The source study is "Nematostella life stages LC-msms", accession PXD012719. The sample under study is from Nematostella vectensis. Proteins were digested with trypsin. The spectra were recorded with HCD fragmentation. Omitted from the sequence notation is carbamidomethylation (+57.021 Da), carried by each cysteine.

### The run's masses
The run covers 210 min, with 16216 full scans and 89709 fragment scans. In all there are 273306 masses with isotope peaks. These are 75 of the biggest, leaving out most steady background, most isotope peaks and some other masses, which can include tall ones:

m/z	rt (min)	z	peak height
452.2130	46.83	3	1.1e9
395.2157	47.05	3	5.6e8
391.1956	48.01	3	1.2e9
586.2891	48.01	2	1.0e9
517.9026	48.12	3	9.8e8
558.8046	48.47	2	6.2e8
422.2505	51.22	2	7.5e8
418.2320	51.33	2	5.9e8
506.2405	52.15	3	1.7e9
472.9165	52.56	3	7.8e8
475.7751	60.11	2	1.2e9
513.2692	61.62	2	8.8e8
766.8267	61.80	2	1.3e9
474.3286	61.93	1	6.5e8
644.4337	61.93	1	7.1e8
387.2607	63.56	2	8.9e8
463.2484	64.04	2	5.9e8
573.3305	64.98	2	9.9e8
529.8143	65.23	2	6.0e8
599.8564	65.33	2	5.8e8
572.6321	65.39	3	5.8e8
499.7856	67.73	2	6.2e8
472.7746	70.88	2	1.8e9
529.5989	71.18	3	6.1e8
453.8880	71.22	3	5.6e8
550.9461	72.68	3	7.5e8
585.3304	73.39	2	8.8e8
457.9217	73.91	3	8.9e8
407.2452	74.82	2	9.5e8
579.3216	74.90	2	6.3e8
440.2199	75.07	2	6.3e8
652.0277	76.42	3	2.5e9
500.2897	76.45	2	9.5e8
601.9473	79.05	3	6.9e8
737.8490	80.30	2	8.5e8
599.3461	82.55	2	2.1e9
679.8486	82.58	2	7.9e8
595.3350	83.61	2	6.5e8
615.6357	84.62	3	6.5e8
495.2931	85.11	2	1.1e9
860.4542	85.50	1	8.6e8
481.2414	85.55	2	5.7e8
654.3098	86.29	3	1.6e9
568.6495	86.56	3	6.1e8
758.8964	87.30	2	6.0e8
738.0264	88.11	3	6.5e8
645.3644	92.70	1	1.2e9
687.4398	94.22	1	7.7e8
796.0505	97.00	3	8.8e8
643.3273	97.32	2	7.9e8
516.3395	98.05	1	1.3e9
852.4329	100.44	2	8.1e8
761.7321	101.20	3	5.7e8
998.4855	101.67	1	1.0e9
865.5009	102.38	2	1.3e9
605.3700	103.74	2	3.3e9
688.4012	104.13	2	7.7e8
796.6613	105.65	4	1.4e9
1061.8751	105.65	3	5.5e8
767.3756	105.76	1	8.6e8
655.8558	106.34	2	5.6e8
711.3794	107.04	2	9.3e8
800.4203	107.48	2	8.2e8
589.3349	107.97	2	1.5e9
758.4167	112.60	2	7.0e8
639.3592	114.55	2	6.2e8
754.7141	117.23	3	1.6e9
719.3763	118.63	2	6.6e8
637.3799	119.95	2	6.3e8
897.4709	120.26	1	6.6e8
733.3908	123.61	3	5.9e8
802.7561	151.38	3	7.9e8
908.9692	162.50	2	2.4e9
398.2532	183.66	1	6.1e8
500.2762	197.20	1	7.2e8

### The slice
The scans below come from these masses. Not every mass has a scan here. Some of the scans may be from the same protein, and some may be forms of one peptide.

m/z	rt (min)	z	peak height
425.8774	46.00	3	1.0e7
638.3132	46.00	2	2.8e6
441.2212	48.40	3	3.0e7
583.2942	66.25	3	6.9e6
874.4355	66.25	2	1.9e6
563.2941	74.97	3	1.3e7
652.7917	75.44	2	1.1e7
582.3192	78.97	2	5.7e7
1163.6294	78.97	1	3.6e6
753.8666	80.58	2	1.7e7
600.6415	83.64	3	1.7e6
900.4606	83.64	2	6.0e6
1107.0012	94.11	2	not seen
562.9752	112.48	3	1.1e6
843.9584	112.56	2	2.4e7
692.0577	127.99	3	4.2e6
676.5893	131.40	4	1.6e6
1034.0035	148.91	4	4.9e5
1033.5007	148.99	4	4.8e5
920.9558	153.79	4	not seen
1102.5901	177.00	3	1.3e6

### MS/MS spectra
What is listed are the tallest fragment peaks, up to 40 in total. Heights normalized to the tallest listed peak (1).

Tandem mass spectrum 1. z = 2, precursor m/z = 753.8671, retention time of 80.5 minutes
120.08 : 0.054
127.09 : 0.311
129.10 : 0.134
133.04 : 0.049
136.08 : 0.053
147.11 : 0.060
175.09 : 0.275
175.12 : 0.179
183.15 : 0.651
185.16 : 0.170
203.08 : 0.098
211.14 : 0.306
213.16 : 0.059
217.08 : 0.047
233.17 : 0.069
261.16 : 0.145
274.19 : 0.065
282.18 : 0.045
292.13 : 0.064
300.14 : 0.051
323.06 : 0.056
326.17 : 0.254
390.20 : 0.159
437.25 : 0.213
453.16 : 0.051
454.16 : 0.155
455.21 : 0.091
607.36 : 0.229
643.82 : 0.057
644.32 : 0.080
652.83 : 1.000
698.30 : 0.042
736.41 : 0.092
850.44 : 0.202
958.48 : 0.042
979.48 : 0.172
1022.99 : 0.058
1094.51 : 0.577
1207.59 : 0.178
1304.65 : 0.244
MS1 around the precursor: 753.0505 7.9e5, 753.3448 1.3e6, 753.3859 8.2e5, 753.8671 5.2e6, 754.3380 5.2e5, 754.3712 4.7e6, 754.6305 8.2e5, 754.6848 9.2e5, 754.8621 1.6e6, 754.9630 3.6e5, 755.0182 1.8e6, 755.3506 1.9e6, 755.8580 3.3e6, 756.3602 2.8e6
Proposed peptides:
- AMPLDENEGIYVR [99%]
Source protein: Major vault protein (NEMVEDRAFT_v1g190506, A7SJL4)
Annotation: 652.83 y11^2 | 183.15 PL-CO internal | 1094.51 y9 | 211.14 PL internal | 175.09 a2 | 326.17 PLD internal | 1304.65 y11 | 607.36 y5 | 437.25 y3 | 850.44 y7 | 175.12 y1 | 1207.59 y10 | 979.48 y8 | 203.08 b2 | 455.21 PLDE internal | 644.32 y11-NH3^2 | 274.19 y2 | 643.82 y11-H2O^2 | 136.08 immonium Y | 300.14 b3 | 698.30 PLDENE internal

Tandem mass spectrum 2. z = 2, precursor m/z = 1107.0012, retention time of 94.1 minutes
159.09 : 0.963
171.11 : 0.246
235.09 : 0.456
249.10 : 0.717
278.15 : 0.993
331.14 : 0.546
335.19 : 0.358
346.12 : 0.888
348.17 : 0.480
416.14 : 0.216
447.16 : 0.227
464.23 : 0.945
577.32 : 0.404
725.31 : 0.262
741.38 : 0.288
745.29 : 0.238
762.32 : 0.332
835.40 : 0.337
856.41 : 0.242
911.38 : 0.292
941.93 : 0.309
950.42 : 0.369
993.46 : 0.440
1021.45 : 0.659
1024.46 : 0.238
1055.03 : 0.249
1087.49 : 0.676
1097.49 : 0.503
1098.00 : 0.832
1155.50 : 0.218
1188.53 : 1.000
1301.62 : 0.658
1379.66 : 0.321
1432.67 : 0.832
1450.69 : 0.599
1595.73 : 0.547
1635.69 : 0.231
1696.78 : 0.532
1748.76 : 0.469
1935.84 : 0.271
Proposed peptides:
- AVCGQTYMLTHDEELWMK at M+1 [99%]
Source protein: Major vault protein (NEMVEDRAFT_v1g190506, A7SJL4)
Annotation: 1188.53 y9 | 278.15 y2 | 159.09 immonium W | 464.23 y3 | 346.12 CGQ internal | 1098.00 precursor-H2O^2 iso1 | 1432.67 y11 | 1087.49 y8 | 1021.45 y16^2 | 1301.62 y10 | 1595.73 y12 | 331.14 b3 | 1696.78 y13 | 1097.49 precursor-H2O^2 | 1748.76 b15 | 577.32 y4 | 950.42 y7 | 835.40 y6 | 762.32 b7-H2O | 911.38 b8 | 171.11 b2 | 1024.46 b9 | 1635.69 b14 | 447.16 CGQT internal

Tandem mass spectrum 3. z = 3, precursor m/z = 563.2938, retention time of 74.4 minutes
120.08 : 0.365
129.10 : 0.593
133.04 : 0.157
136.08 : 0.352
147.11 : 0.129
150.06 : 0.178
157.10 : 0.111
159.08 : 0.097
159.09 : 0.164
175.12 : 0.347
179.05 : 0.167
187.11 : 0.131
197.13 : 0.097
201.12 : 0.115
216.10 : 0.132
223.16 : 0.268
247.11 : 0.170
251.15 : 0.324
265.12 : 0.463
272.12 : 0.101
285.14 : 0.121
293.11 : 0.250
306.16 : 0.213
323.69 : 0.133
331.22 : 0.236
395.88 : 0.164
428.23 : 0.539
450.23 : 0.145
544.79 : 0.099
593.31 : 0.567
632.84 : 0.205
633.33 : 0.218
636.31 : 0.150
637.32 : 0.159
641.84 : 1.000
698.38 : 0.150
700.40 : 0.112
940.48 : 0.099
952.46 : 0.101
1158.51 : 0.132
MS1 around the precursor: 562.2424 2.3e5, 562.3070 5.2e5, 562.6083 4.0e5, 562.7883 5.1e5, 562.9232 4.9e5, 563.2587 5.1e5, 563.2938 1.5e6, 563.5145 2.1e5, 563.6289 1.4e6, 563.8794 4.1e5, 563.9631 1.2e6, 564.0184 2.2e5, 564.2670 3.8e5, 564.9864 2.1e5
Proposed peptides:
- EYIPPVEVDVTDRR [99%]
Source protein: Major vault protein (NEMVEDRAFT_v1g190506, A7SJL4)
Annotation: 641.84 y11^2 | 593.31 y10^2 | 428.23 y11^3 | 265.12 a2 | 136.08 immonium Y | 175.12 y1 | 293.11 b2 | 331.22 y2 | 633.33 y11-H2O^2 iso1 | 632.84 y11-H2O^2 | 637.32 PPVEVD internal | 698.38 y12^2 | 323.69 y5^2 | 201.12 VT internal | 544.79 y9^2 | 197.13 PV internal

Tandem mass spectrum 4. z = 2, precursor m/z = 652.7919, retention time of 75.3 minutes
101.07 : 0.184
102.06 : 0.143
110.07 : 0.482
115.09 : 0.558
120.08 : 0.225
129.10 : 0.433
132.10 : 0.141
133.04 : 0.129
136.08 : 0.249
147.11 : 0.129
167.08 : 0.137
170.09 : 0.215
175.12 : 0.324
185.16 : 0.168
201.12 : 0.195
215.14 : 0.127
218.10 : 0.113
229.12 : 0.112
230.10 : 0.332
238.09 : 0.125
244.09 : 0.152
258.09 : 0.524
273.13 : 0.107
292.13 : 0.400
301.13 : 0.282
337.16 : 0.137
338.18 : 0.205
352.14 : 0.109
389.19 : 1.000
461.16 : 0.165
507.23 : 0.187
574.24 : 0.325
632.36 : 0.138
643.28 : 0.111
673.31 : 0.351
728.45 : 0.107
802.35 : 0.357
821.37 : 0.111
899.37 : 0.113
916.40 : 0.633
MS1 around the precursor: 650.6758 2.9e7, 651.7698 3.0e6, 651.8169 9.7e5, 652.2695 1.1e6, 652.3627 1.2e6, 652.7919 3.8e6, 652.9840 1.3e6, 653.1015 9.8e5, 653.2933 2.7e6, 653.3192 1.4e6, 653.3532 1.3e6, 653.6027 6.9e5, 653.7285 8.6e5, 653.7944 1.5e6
Proposed peptides:
- HYCIVENPCL [99%]
Source protein: Major vault protein (NEMVEDRAFT_v1g190506, A7SJL4)
Annotation: 389.19 y3 | 916.40 b7 | 258.09 PC internal | 110.07 immonium H | 292.13 y2 | 802.35 b6 | 673.31 b5 | 230.10 PC-CO internal | 574.24 b4 | 301.13 b2 | 136.08 immonium Y | 201.12 VE-CO internal | 507.23 b8^2 | 461.16 b3 | 244.09 EN internal | 102.06 immonium E | 132.10 y1 | 337.16 b5^2 | 133.04 immonium C(cam) | 899.37 b7-NH3 | 229.12 VE internal | 273.13 a2

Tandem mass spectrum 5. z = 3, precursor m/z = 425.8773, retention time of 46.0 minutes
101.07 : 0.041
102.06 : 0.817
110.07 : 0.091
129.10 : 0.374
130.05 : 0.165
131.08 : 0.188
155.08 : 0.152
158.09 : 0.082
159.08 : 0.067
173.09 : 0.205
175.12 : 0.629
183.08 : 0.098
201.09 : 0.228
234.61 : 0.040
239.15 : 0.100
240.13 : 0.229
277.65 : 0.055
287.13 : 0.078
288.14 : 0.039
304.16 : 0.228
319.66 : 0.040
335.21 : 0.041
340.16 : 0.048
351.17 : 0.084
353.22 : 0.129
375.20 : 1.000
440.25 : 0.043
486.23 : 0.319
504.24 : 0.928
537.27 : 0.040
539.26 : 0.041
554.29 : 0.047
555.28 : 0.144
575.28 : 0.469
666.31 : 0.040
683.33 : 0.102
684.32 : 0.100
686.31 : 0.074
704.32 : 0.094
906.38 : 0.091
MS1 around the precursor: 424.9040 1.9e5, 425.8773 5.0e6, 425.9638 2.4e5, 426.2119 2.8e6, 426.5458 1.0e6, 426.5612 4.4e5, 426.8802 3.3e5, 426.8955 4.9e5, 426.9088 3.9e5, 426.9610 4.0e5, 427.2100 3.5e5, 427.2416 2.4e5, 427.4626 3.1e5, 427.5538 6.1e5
Proposed peptides:
- QKISDEAEAER [99%]
Source protein: Major vault protein (NEMVEDRAFT_v1g190506, A7SJL4)
Annotation: 375.20 y3 | 504.24 y4 | 102.06 immonium E | 175.12 y1 | 575.28 y5 | 486.23 y4-H2O | 240.13 b2-NH3 | 304.16 y2 | 201.09 EA internal | 173.09 EA-CO internal | 555.28 b5-NH3 | 353.22 b3-NH3 | 683.33 b6-H2O | 684.32 b6-NH3 | 239.15 b2-H2O | 183.08 EA-H2O internal | 704.32 y6 | 906.38 y8 | 351.17 b6^2 | 158.09 y1-NH3 | 287.13 y2-NH3 | 686.31 y6-H2O | 277.65 b5-H2O^2 | 554.29 b5-H2O | 440.25 b4-NH3 | 101.07 a1 | 288.14 y5^2

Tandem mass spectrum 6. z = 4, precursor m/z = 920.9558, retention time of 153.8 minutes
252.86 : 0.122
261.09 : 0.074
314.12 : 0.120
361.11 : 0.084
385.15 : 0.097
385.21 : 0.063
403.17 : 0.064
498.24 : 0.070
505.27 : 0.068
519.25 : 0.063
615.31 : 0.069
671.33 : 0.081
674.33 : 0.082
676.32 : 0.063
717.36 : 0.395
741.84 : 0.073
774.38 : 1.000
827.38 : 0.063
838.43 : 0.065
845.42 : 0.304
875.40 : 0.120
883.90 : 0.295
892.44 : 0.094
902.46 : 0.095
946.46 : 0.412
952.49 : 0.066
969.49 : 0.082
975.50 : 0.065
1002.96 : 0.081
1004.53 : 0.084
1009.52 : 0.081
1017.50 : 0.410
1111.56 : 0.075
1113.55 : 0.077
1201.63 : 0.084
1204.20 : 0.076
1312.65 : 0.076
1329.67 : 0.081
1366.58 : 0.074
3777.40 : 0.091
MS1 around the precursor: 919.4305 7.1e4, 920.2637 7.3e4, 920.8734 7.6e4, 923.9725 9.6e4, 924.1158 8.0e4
Proposed peptides:
- EMAAIETEKFSNMVNAIGAETIQAIATAGPDMQVK at M+1 [90%]
Source protein: Major vault protein (NEMVEDRAFT_v1g190506, A7SJL4)
Annotation: 774.38 y7 | 946.46 y9 | 1017.50 y10 | 717.36 y6 | 845.42 y8 | 883.90 b16^2 | 875.40 b8 | 314.12 b3-H2O | 385.15 b4-H2O | 892.44 y18-NH3^2 | 1201.63 y12 | 1329.67 y13 | 1113.55 y11-NH3 | 1312.65 y13-NH3 | 261.09 b2 | 741.84 b13^2 | 498.24 b5-H2O | 505.27 y4 | 403.17 b4 | 385.21 AAIE internal | 676.32 b12^2

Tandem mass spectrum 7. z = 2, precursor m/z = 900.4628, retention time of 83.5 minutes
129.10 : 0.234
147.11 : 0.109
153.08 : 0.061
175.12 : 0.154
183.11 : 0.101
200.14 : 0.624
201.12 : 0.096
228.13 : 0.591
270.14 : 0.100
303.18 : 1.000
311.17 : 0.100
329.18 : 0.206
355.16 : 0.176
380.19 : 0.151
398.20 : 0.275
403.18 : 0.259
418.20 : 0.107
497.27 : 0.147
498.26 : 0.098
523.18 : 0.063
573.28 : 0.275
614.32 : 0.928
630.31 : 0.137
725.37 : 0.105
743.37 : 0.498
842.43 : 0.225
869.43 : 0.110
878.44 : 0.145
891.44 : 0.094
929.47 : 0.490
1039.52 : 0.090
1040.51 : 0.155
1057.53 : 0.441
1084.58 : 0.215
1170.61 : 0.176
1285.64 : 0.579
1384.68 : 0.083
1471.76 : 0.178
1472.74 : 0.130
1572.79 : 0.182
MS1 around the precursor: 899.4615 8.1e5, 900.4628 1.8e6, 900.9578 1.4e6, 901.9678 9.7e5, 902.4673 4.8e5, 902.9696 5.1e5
Proposed peptides:
- NITSVDIQSVEPVDQR [99%]
Source protein: Major vault protein (NEMVEDRAFT_v1g190506, A7SJL4)
Annotation: 303.18 y2 | 614.32 y5 | 200.14 a2 | 228.13 b2 | 1285.64 y11 | 743.37 y6 | 929.47 y8 | 1057.53 y9 | 398.20 b4-H2O | 403.18 TSVD internal | 842.43 y7 | 329.18 b3 | 1572.79 y14 | 1170.61 y10 | 175.12 y1 | 497.27 b5-H2O | 630.31 b6 | 418.20 y3 | 311.17 b3-H2O | 1039.52 y9-H2O

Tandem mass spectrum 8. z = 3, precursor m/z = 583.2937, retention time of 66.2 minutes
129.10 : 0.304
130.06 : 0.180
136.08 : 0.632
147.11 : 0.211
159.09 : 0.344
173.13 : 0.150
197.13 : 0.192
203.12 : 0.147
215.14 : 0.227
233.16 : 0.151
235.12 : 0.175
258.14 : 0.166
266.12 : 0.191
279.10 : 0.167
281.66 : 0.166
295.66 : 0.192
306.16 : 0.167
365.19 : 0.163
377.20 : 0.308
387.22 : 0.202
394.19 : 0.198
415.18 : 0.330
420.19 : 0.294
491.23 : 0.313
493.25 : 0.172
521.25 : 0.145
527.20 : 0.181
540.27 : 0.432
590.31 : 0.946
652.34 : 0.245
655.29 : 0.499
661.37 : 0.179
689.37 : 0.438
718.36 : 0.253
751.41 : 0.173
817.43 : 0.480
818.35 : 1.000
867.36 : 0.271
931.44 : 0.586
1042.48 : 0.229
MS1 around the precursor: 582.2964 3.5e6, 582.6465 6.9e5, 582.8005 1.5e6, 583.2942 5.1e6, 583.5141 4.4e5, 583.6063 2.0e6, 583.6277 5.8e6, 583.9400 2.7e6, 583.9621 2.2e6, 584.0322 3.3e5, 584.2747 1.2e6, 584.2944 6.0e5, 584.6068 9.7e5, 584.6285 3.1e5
Proposed peptides:
- VPHNAAVQIYDYTEK [99%]
Source protein: Major vault protein (NEMVEDRAFT_v1g190506, A7SJL4)
Annotation: 818.35 y6 | 590.31 b6 | 136.08 immonium Y | 931.44 y7 | 655.29 y5 | 817.43 b8 | 689.37 b7 | 540.27 y4 | 491.23 PHNAA internal | 377.20 y3 | 129.10 y1-H2O | 1042.48 y8-NH3 | 147.11 y1 | 394.19 HNAA internal | 295.66 b6^2 | 197.13 b2 | 235.12 PH internal | 279.10 YD internal | 258.14 y2-H2O | 521.25 y8-H2O^2

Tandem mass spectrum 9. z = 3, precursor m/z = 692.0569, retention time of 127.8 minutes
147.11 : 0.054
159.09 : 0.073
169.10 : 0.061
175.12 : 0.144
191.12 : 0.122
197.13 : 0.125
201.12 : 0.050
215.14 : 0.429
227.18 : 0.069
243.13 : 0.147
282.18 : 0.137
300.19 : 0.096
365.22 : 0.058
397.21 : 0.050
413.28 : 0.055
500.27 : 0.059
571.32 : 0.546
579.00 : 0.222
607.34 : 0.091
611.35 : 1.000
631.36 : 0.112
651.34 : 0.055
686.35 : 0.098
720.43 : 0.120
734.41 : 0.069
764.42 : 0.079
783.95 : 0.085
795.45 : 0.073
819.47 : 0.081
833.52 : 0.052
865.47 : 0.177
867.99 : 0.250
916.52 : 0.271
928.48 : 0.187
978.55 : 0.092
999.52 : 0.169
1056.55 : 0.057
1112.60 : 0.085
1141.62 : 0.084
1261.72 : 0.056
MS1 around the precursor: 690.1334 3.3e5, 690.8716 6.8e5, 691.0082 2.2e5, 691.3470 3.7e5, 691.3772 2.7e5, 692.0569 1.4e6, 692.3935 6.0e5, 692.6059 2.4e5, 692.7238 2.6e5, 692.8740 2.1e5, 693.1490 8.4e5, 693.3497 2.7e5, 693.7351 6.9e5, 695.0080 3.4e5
Proposed peptides:
- ELPPAVELLLAGGKDPLADR [99%]
Source protein: Major vault protein (NEMVEDRAFT_v1g190506, A7SJL4)
Annotation: 611.35 y18^3 | 571.32 y5 | 215.14 a2 | 916.52 y18^2 | 867.99 y17^2 | 579.00 y17^3 | 928.48 y9 | 999.52 y10 | 243.13 b2 | 175.12 y1 | 282.18 PLA internal | 686.35 y6 | 607.34 b6 | 783.95 y15^2 | 1112.60 y11 | 819.47 y16^2 | 227.18 LL internal | 734.41 y14^2 | 169.10 PA internal | 500.27 y10^2 | 365.22 PPAV internal | 397.21 PAVE internal

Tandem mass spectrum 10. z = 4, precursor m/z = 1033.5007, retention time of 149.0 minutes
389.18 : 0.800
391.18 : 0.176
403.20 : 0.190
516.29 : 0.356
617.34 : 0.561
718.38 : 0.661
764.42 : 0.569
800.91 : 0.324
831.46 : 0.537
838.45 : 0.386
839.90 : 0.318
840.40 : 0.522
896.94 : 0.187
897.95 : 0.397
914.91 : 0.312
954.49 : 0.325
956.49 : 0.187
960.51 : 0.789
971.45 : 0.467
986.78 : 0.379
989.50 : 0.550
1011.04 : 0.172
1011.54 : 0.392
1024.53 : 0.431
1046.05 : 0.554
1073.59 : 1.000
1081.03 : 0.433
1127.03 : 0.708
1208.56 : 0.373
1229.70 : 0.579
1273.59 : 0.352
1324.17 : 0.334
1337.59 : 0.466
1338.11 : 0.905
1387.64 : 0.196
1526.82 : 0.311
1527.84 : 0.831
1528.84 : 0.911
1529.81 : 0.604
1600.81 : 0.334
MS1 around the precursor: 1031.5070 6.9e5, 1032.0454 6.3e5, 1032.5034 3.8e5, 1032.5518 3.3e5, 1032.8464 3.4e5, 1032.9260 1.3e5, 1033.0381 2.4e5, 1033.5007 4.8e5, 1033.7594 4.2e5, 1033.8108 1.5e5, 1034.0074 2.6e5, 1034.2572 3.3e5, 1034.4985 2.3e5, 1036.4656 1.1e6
Proposed peptides:
- KNGEEWLVTMSDTEAHIPDVYEEVQ(+0.98)GVIEITTLNNR [50%]
- KNGEEWLVTMSDTEAHIPDVYEEVQGVIEITTLNNR at M+1 [40%]
Source protein: Major vault protein (NEMVEDRAFT_v1g190506, A7SJL4)
Annotation under the best match: 1073.59 y9 | 960.51 y8 | 1127.03 b20^2 | 718.38 y6 | 1229.70 y11 | 617.34 y5 | 989.50 y17^2 | 831.46 y7 | 840.40 b7-NH3 | 971.45 b17^2 | 1337.59 b23^2 | 1208.56 b21^2 | 516.29 y4 | 914.91 b16^2 | 403.20 y3 | 956.49 b8

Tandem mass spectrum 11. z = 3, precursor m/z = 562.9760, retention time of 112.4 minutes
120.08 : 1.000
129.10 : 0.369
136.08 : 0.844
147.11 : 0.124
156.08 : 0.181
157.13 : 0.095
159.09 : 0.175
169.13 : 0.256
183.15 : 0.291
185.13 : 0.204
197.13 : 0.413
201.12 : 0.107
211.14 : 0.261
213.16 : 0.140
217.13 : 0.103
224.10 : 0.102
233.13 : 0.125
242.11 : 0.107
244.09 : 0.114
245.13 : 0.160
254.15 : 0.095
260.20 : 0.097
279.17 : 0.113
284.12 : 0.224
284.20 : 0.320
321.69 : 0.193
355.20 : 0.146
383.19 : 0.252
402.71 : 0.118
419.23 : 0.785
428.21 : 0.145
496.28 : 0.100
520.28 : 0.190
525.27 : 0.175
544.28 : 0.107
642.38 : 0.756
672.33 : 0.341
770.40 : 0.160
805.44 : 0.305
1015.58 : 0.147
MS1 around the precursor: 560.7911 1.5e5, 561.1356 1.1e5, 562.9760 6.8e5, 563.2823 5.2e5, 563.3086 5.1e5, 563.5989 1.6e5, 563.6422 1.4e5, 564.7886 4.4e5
Proposed peptides:
- LAQDPFPLYPGEVLK [99%]
Source protein: Major vault protein (NEMVEDRAFT_v1g190506, A7SJL4)
Annotation: 120.08 immonium F | 136.08 immonium Y | 642.38 y6 | 129.10 y1-H2O | 672.33 b6 | 805.44 y7 | 183.15 PL-CO internal | 211.14 PL internal | 383.19 PGEV internal | 284.12 PGE internal | 185.13 b2 | 321.69 y6^2 | 525.27 b5 | 245.13 PF internal | 1015.58 y9 | 428.21 b4 | 213.16 VL internal | 147.11 y1 | 244.09 QD internal | 217.13 PF-CO internal | 496.28 PGEVL internal | 260.20 y2 | 157.13 a2

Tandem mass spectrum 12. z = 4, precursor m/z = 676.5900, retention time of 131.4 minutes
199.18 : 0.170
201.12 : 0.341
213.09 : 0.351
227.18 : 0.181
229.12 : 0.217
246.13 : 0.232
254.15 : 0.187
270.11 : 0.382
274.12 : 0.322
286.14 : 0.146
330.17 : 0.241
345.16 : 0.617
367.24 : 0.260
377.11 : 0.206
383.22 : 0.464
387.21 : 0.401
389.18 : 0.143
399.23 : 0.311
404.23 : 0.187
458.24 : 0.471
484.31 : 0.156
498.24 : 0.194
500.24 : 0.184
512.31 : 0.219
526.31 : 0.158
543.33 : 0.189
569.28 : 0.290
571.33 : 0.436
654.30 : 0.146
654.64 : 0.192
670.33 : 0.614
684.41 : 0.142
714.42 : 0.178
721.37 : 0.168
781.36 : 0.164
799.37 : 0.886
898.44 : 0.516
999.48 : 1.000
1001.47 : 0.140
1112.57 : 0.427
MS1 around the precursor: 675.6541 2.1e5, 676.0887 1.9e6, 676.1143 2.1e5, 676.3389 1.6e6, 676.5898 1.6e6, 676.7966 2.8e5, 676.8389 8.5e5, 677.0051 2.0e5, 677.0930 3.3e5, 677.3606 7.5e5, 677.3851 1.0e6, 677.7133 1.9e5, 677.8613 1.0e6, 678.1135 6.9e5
Proposed peptides:
- ALCLLLGPDFCTDIITVETADHAR at M+2 [99%]
Source protein: Major vault protein (NEMVEDRAFT_v1g190506, A7SJL4)
Annotation: 999.48 y9 | 799.37 y7 | 345.16 b3 | 670.33 y6 | 898.44 y8 | 458.24 b4 | 383.22 y3 | 571.33 b5 | 1112.57 y10 | 387.21 LCL internal | 270.11 GPD internal | 213.09 PD internal | 201.12 TV internal | 274.12 LC internal | 569.28 y5 | 330.17 TDI internal | 246.13 LC-CO internal | 229.12 DI internal | 377.11 CTD internal | 498.24 y4 | 654.64 y17^3 iso1 | 543.33 a5 | 227.18 LL internal | 199.18 LL-CO internal | 721.37 y13^2 | 781.36 y7-H2O | 654.30 y17^3 | 684.41 b6

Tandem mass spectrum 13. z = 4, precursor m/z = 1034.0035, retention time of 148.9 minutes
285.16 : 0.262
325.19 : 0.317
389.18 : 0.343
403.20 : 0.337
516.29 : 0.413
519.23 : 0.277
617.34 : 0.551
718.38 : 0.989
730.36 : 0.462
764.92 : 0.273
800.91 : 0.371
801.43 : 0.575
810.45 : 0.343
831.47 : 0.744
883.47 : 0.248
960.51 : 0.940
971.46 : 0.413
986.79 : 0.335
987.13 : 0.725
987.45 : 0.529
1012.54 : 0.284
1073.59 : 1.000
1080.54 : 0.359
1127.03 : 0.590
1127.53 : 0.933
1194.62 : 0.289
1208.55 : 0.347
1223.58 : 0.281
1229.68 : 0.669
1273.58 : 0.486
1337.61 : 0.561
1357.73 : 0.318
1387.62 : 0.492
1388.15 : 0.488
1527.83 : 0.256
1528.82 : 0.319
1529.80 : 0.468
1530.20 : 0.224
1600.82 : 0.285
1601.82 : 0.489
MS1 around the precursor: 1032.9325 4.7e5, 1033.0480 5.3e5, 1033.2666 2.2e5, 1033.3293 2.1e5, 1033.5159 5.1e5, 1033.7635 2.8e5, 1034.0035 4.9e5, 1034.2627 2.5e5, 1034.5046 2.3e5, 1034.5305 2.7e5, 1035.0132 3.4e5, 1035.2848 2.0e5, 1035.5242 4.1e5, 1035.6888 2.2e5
Proposed peptides:
- KN(+0.98)GEEWLVTMSDTEAHIPDVYEEVQGVIEITTLNNR at M+2 [65%]
- KNGEEWLVTMSDTEAHIPDVYEEVQGVIEITTLNNR at M+3 [20%]
Source protein: Major vault protein (NEMVEDRAFT_v1g190506, A7SJL4)
Annotation under the best match: 1073.59 y9 | 718.38 y6 | 960.51 y8 | 1127.53 b20^2 | 831.47 y7 | 987.13 b26^3 | 1229.68 y11 | 617.34 y5 | 1387.62 b24^2 | 1273.58 b22^2 | 516.29 y4 | 403.20 y3 | 1357.73 y12 | 285.16 VQG internal

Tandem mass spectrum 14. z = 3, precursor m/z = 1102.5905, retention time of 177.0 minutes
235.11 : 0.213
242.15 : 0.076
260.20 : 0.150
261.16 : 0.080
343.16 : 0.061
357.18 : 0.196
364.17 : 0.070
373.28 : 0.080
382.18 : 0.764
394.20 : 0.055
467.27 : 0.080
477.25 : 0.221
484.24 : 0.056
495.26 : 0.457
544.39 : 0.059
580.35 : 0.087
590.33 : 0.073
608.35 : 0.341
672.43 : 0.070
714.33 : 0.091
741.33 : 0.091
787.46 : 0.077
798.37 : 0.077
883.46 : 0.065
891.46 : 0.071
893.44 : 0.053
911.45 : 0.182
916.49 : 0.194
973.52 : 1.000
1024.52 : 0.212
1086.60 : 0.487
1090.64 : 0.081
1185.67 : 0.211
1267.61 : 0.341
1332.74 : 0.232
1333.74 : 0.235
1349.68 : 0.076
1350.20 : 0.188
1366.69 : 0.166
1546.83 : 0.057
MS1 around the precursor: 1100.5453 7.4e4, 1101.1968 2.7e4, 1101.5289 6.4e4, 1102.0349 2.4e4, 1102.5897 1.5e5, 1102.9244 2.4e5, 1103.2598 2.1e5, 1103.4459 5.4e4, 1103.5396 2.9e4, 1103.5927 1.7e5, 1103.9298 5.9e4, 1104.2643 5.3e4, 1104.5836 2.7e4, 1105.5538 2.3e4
Proposed peptides:
- SFFLLPGESLEQGIIQDVFVLGEDEGLILK [99%]
Source protein: Major vault protein (NEMVEDRAFT_v1g190506, A7SJL4)
Annotation: 973.52 y9 | 382.18 b3 | 1086.60 y10 | 495.26 b4 | 608.35 b5 | 1333.74 y12 iso1 | 1332.74 y12 | 477.25 b4-H2O | 235.11 b2 | 1185.67 y11 | 357.18 IQD internal | 916.49 y8 | 260.20 y2 | 580.35 a5 | 373.28 y3 | 467.27 a4 | 261.16 FL internal | 787.46 y7 | 242.15 IQ internal | 590.33 b5-H2O | 891.46 b8 | 672.43 y6 | 364.17 b3-H2O | 343.16 QDV internal | 1546.83 y14 | 484.24 PGESL internal

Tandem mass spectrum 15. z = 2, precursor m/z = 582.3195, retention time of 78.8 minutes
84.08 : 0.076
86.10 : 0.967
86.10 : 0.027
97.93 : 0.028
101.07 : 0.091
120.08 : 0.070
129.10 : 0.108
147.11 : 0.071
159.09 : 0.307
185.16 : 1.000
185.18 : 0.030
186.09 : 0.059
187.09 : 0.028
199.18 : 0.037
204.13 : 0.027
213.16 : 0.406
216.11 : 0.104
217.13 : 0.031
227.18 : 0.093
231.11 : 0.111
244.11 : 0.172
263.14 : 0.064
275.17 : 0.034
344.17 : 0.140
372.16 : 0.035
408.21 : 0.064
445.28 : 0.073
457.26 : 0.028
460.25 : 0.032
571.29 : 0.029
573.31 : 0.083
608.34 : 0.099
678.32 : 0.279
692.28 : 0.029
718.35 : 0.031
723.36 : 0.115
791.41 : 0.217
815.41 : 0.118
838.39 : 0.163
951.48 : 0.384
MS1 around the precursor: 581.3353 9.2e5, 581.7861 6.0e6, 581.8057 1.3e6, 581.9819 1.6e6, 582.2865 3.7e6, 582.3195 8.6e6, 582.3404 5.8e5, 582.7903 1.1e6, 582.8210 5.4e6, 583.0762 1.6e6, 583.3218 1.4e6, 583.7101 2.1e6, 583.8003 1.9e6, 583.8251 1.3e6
Proposed peptides:
- LVLDDYGQIK [99%]
Source protein: Major vault protein (NEMVEDRAFT_v1g190506, A7SJL4)
Annotation: 185.16 a2 | 86.10 immonium L/I | 213.16 b2 | 951.48 y8 | 838.39 y7 | 723.36 y6 | 129.10 y1-H2O | 608.34 y5 | 101.07 immonium Q | 84.08 immonium K-NH3 | 445.28 y4 | 147.11 y1 | 186.09 GQ internal

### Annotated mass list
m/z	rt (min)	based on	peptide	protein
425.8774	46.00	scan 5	QKISDEAEAER	Major vault protein (A7SJL4)
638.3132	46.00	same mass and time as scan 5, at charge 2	QKISDEAEAER	Major vault protein (A7SJL4)
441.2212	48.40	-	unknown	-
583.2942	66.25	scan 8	VPHNAAVQIYDYTEK	Major vault protein (A7SJL4)
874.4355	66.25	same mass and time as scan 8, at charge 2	VPHNAAVQIYDYTEK	Major vault protein (A7SJL4)
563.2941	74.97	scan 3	EYIPPVEVDVTDRR	Major vault protein (A7SJL4)
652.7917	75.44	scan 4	HYCIVENPCL	Major vault protein (A7SJL4)
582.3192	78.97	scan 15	LVLDDYGQIK	Major vault protein (A7SJL4)
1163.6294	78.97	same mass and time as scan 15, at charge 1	LVLDDYGQIK	Major vault protein (A7SJL4)
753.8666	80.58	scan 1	AMPLDENEGIYVR	Major vault protein (A7SJL4)
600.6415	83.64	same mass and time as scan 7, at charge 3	NITSVDIQSVEPVDQR	Major vault protein (A7SJL4)
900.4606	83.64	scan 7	NITSVDIQSVEPVDQR	Major vault protein (A7SJL4)
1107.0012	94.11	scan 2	AVCGQTYMLTHDEELWMK at M+1	Major vault protein (A7SJL4)
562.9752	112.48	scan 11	LAQDPFPLYPGEVLK	Major vault protein (A7SJL4)
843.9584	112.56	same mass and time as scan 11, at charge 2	LAQDPFPLYPGEVLK	Major vault protein (A7SJL4)
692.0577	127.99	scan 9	ELPPAVELLLAGGKDPLADR	Major vault protein (A7SJL4)
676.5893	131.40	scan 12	ALCLLLGPDFCTDIITVETADHAR at M+2	Major vault protein (A7SJL4)
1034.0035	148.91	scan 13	KN(+0.98)GEEWLVTMSDTEAHIPDVYEEVQGVIEITTLNNR at M+2 (uncertain)	Major vault protein (A7SJL4)
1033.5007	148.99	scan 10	KNGEEWLVTMSDTEAHIPDVYEEVQ(+0.98)GVIEITTLNNR (uncertain)	Major vault protein (A7SJL4)
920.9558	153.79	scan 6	EMAAIETEKFSNMVNAIGAETIQAIATAGPDMQVK at M+1	Major vault protein (A7SJL4)
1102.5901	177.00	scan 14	SFFLLPGESLEQGIIQDVFVLGEDEGLILK	Major vault protein (A7SJL4)

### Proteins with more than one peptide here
- Scans 1, 2, 3, 4, 5, 6, 7, 8, 9, 10, 11, 12, 13, 14 and 15: 14 peptides of Major vault protein (NEMVEDRAFT_v1g190506, A7SJL4). These scans cover residues 61-70, 77-86, 96-110, 248-283, 311-340, 370-383, 385-397, 406-443, 467-481, 518-541, 628-643, 685-695 and 780-814 of its 850 residues.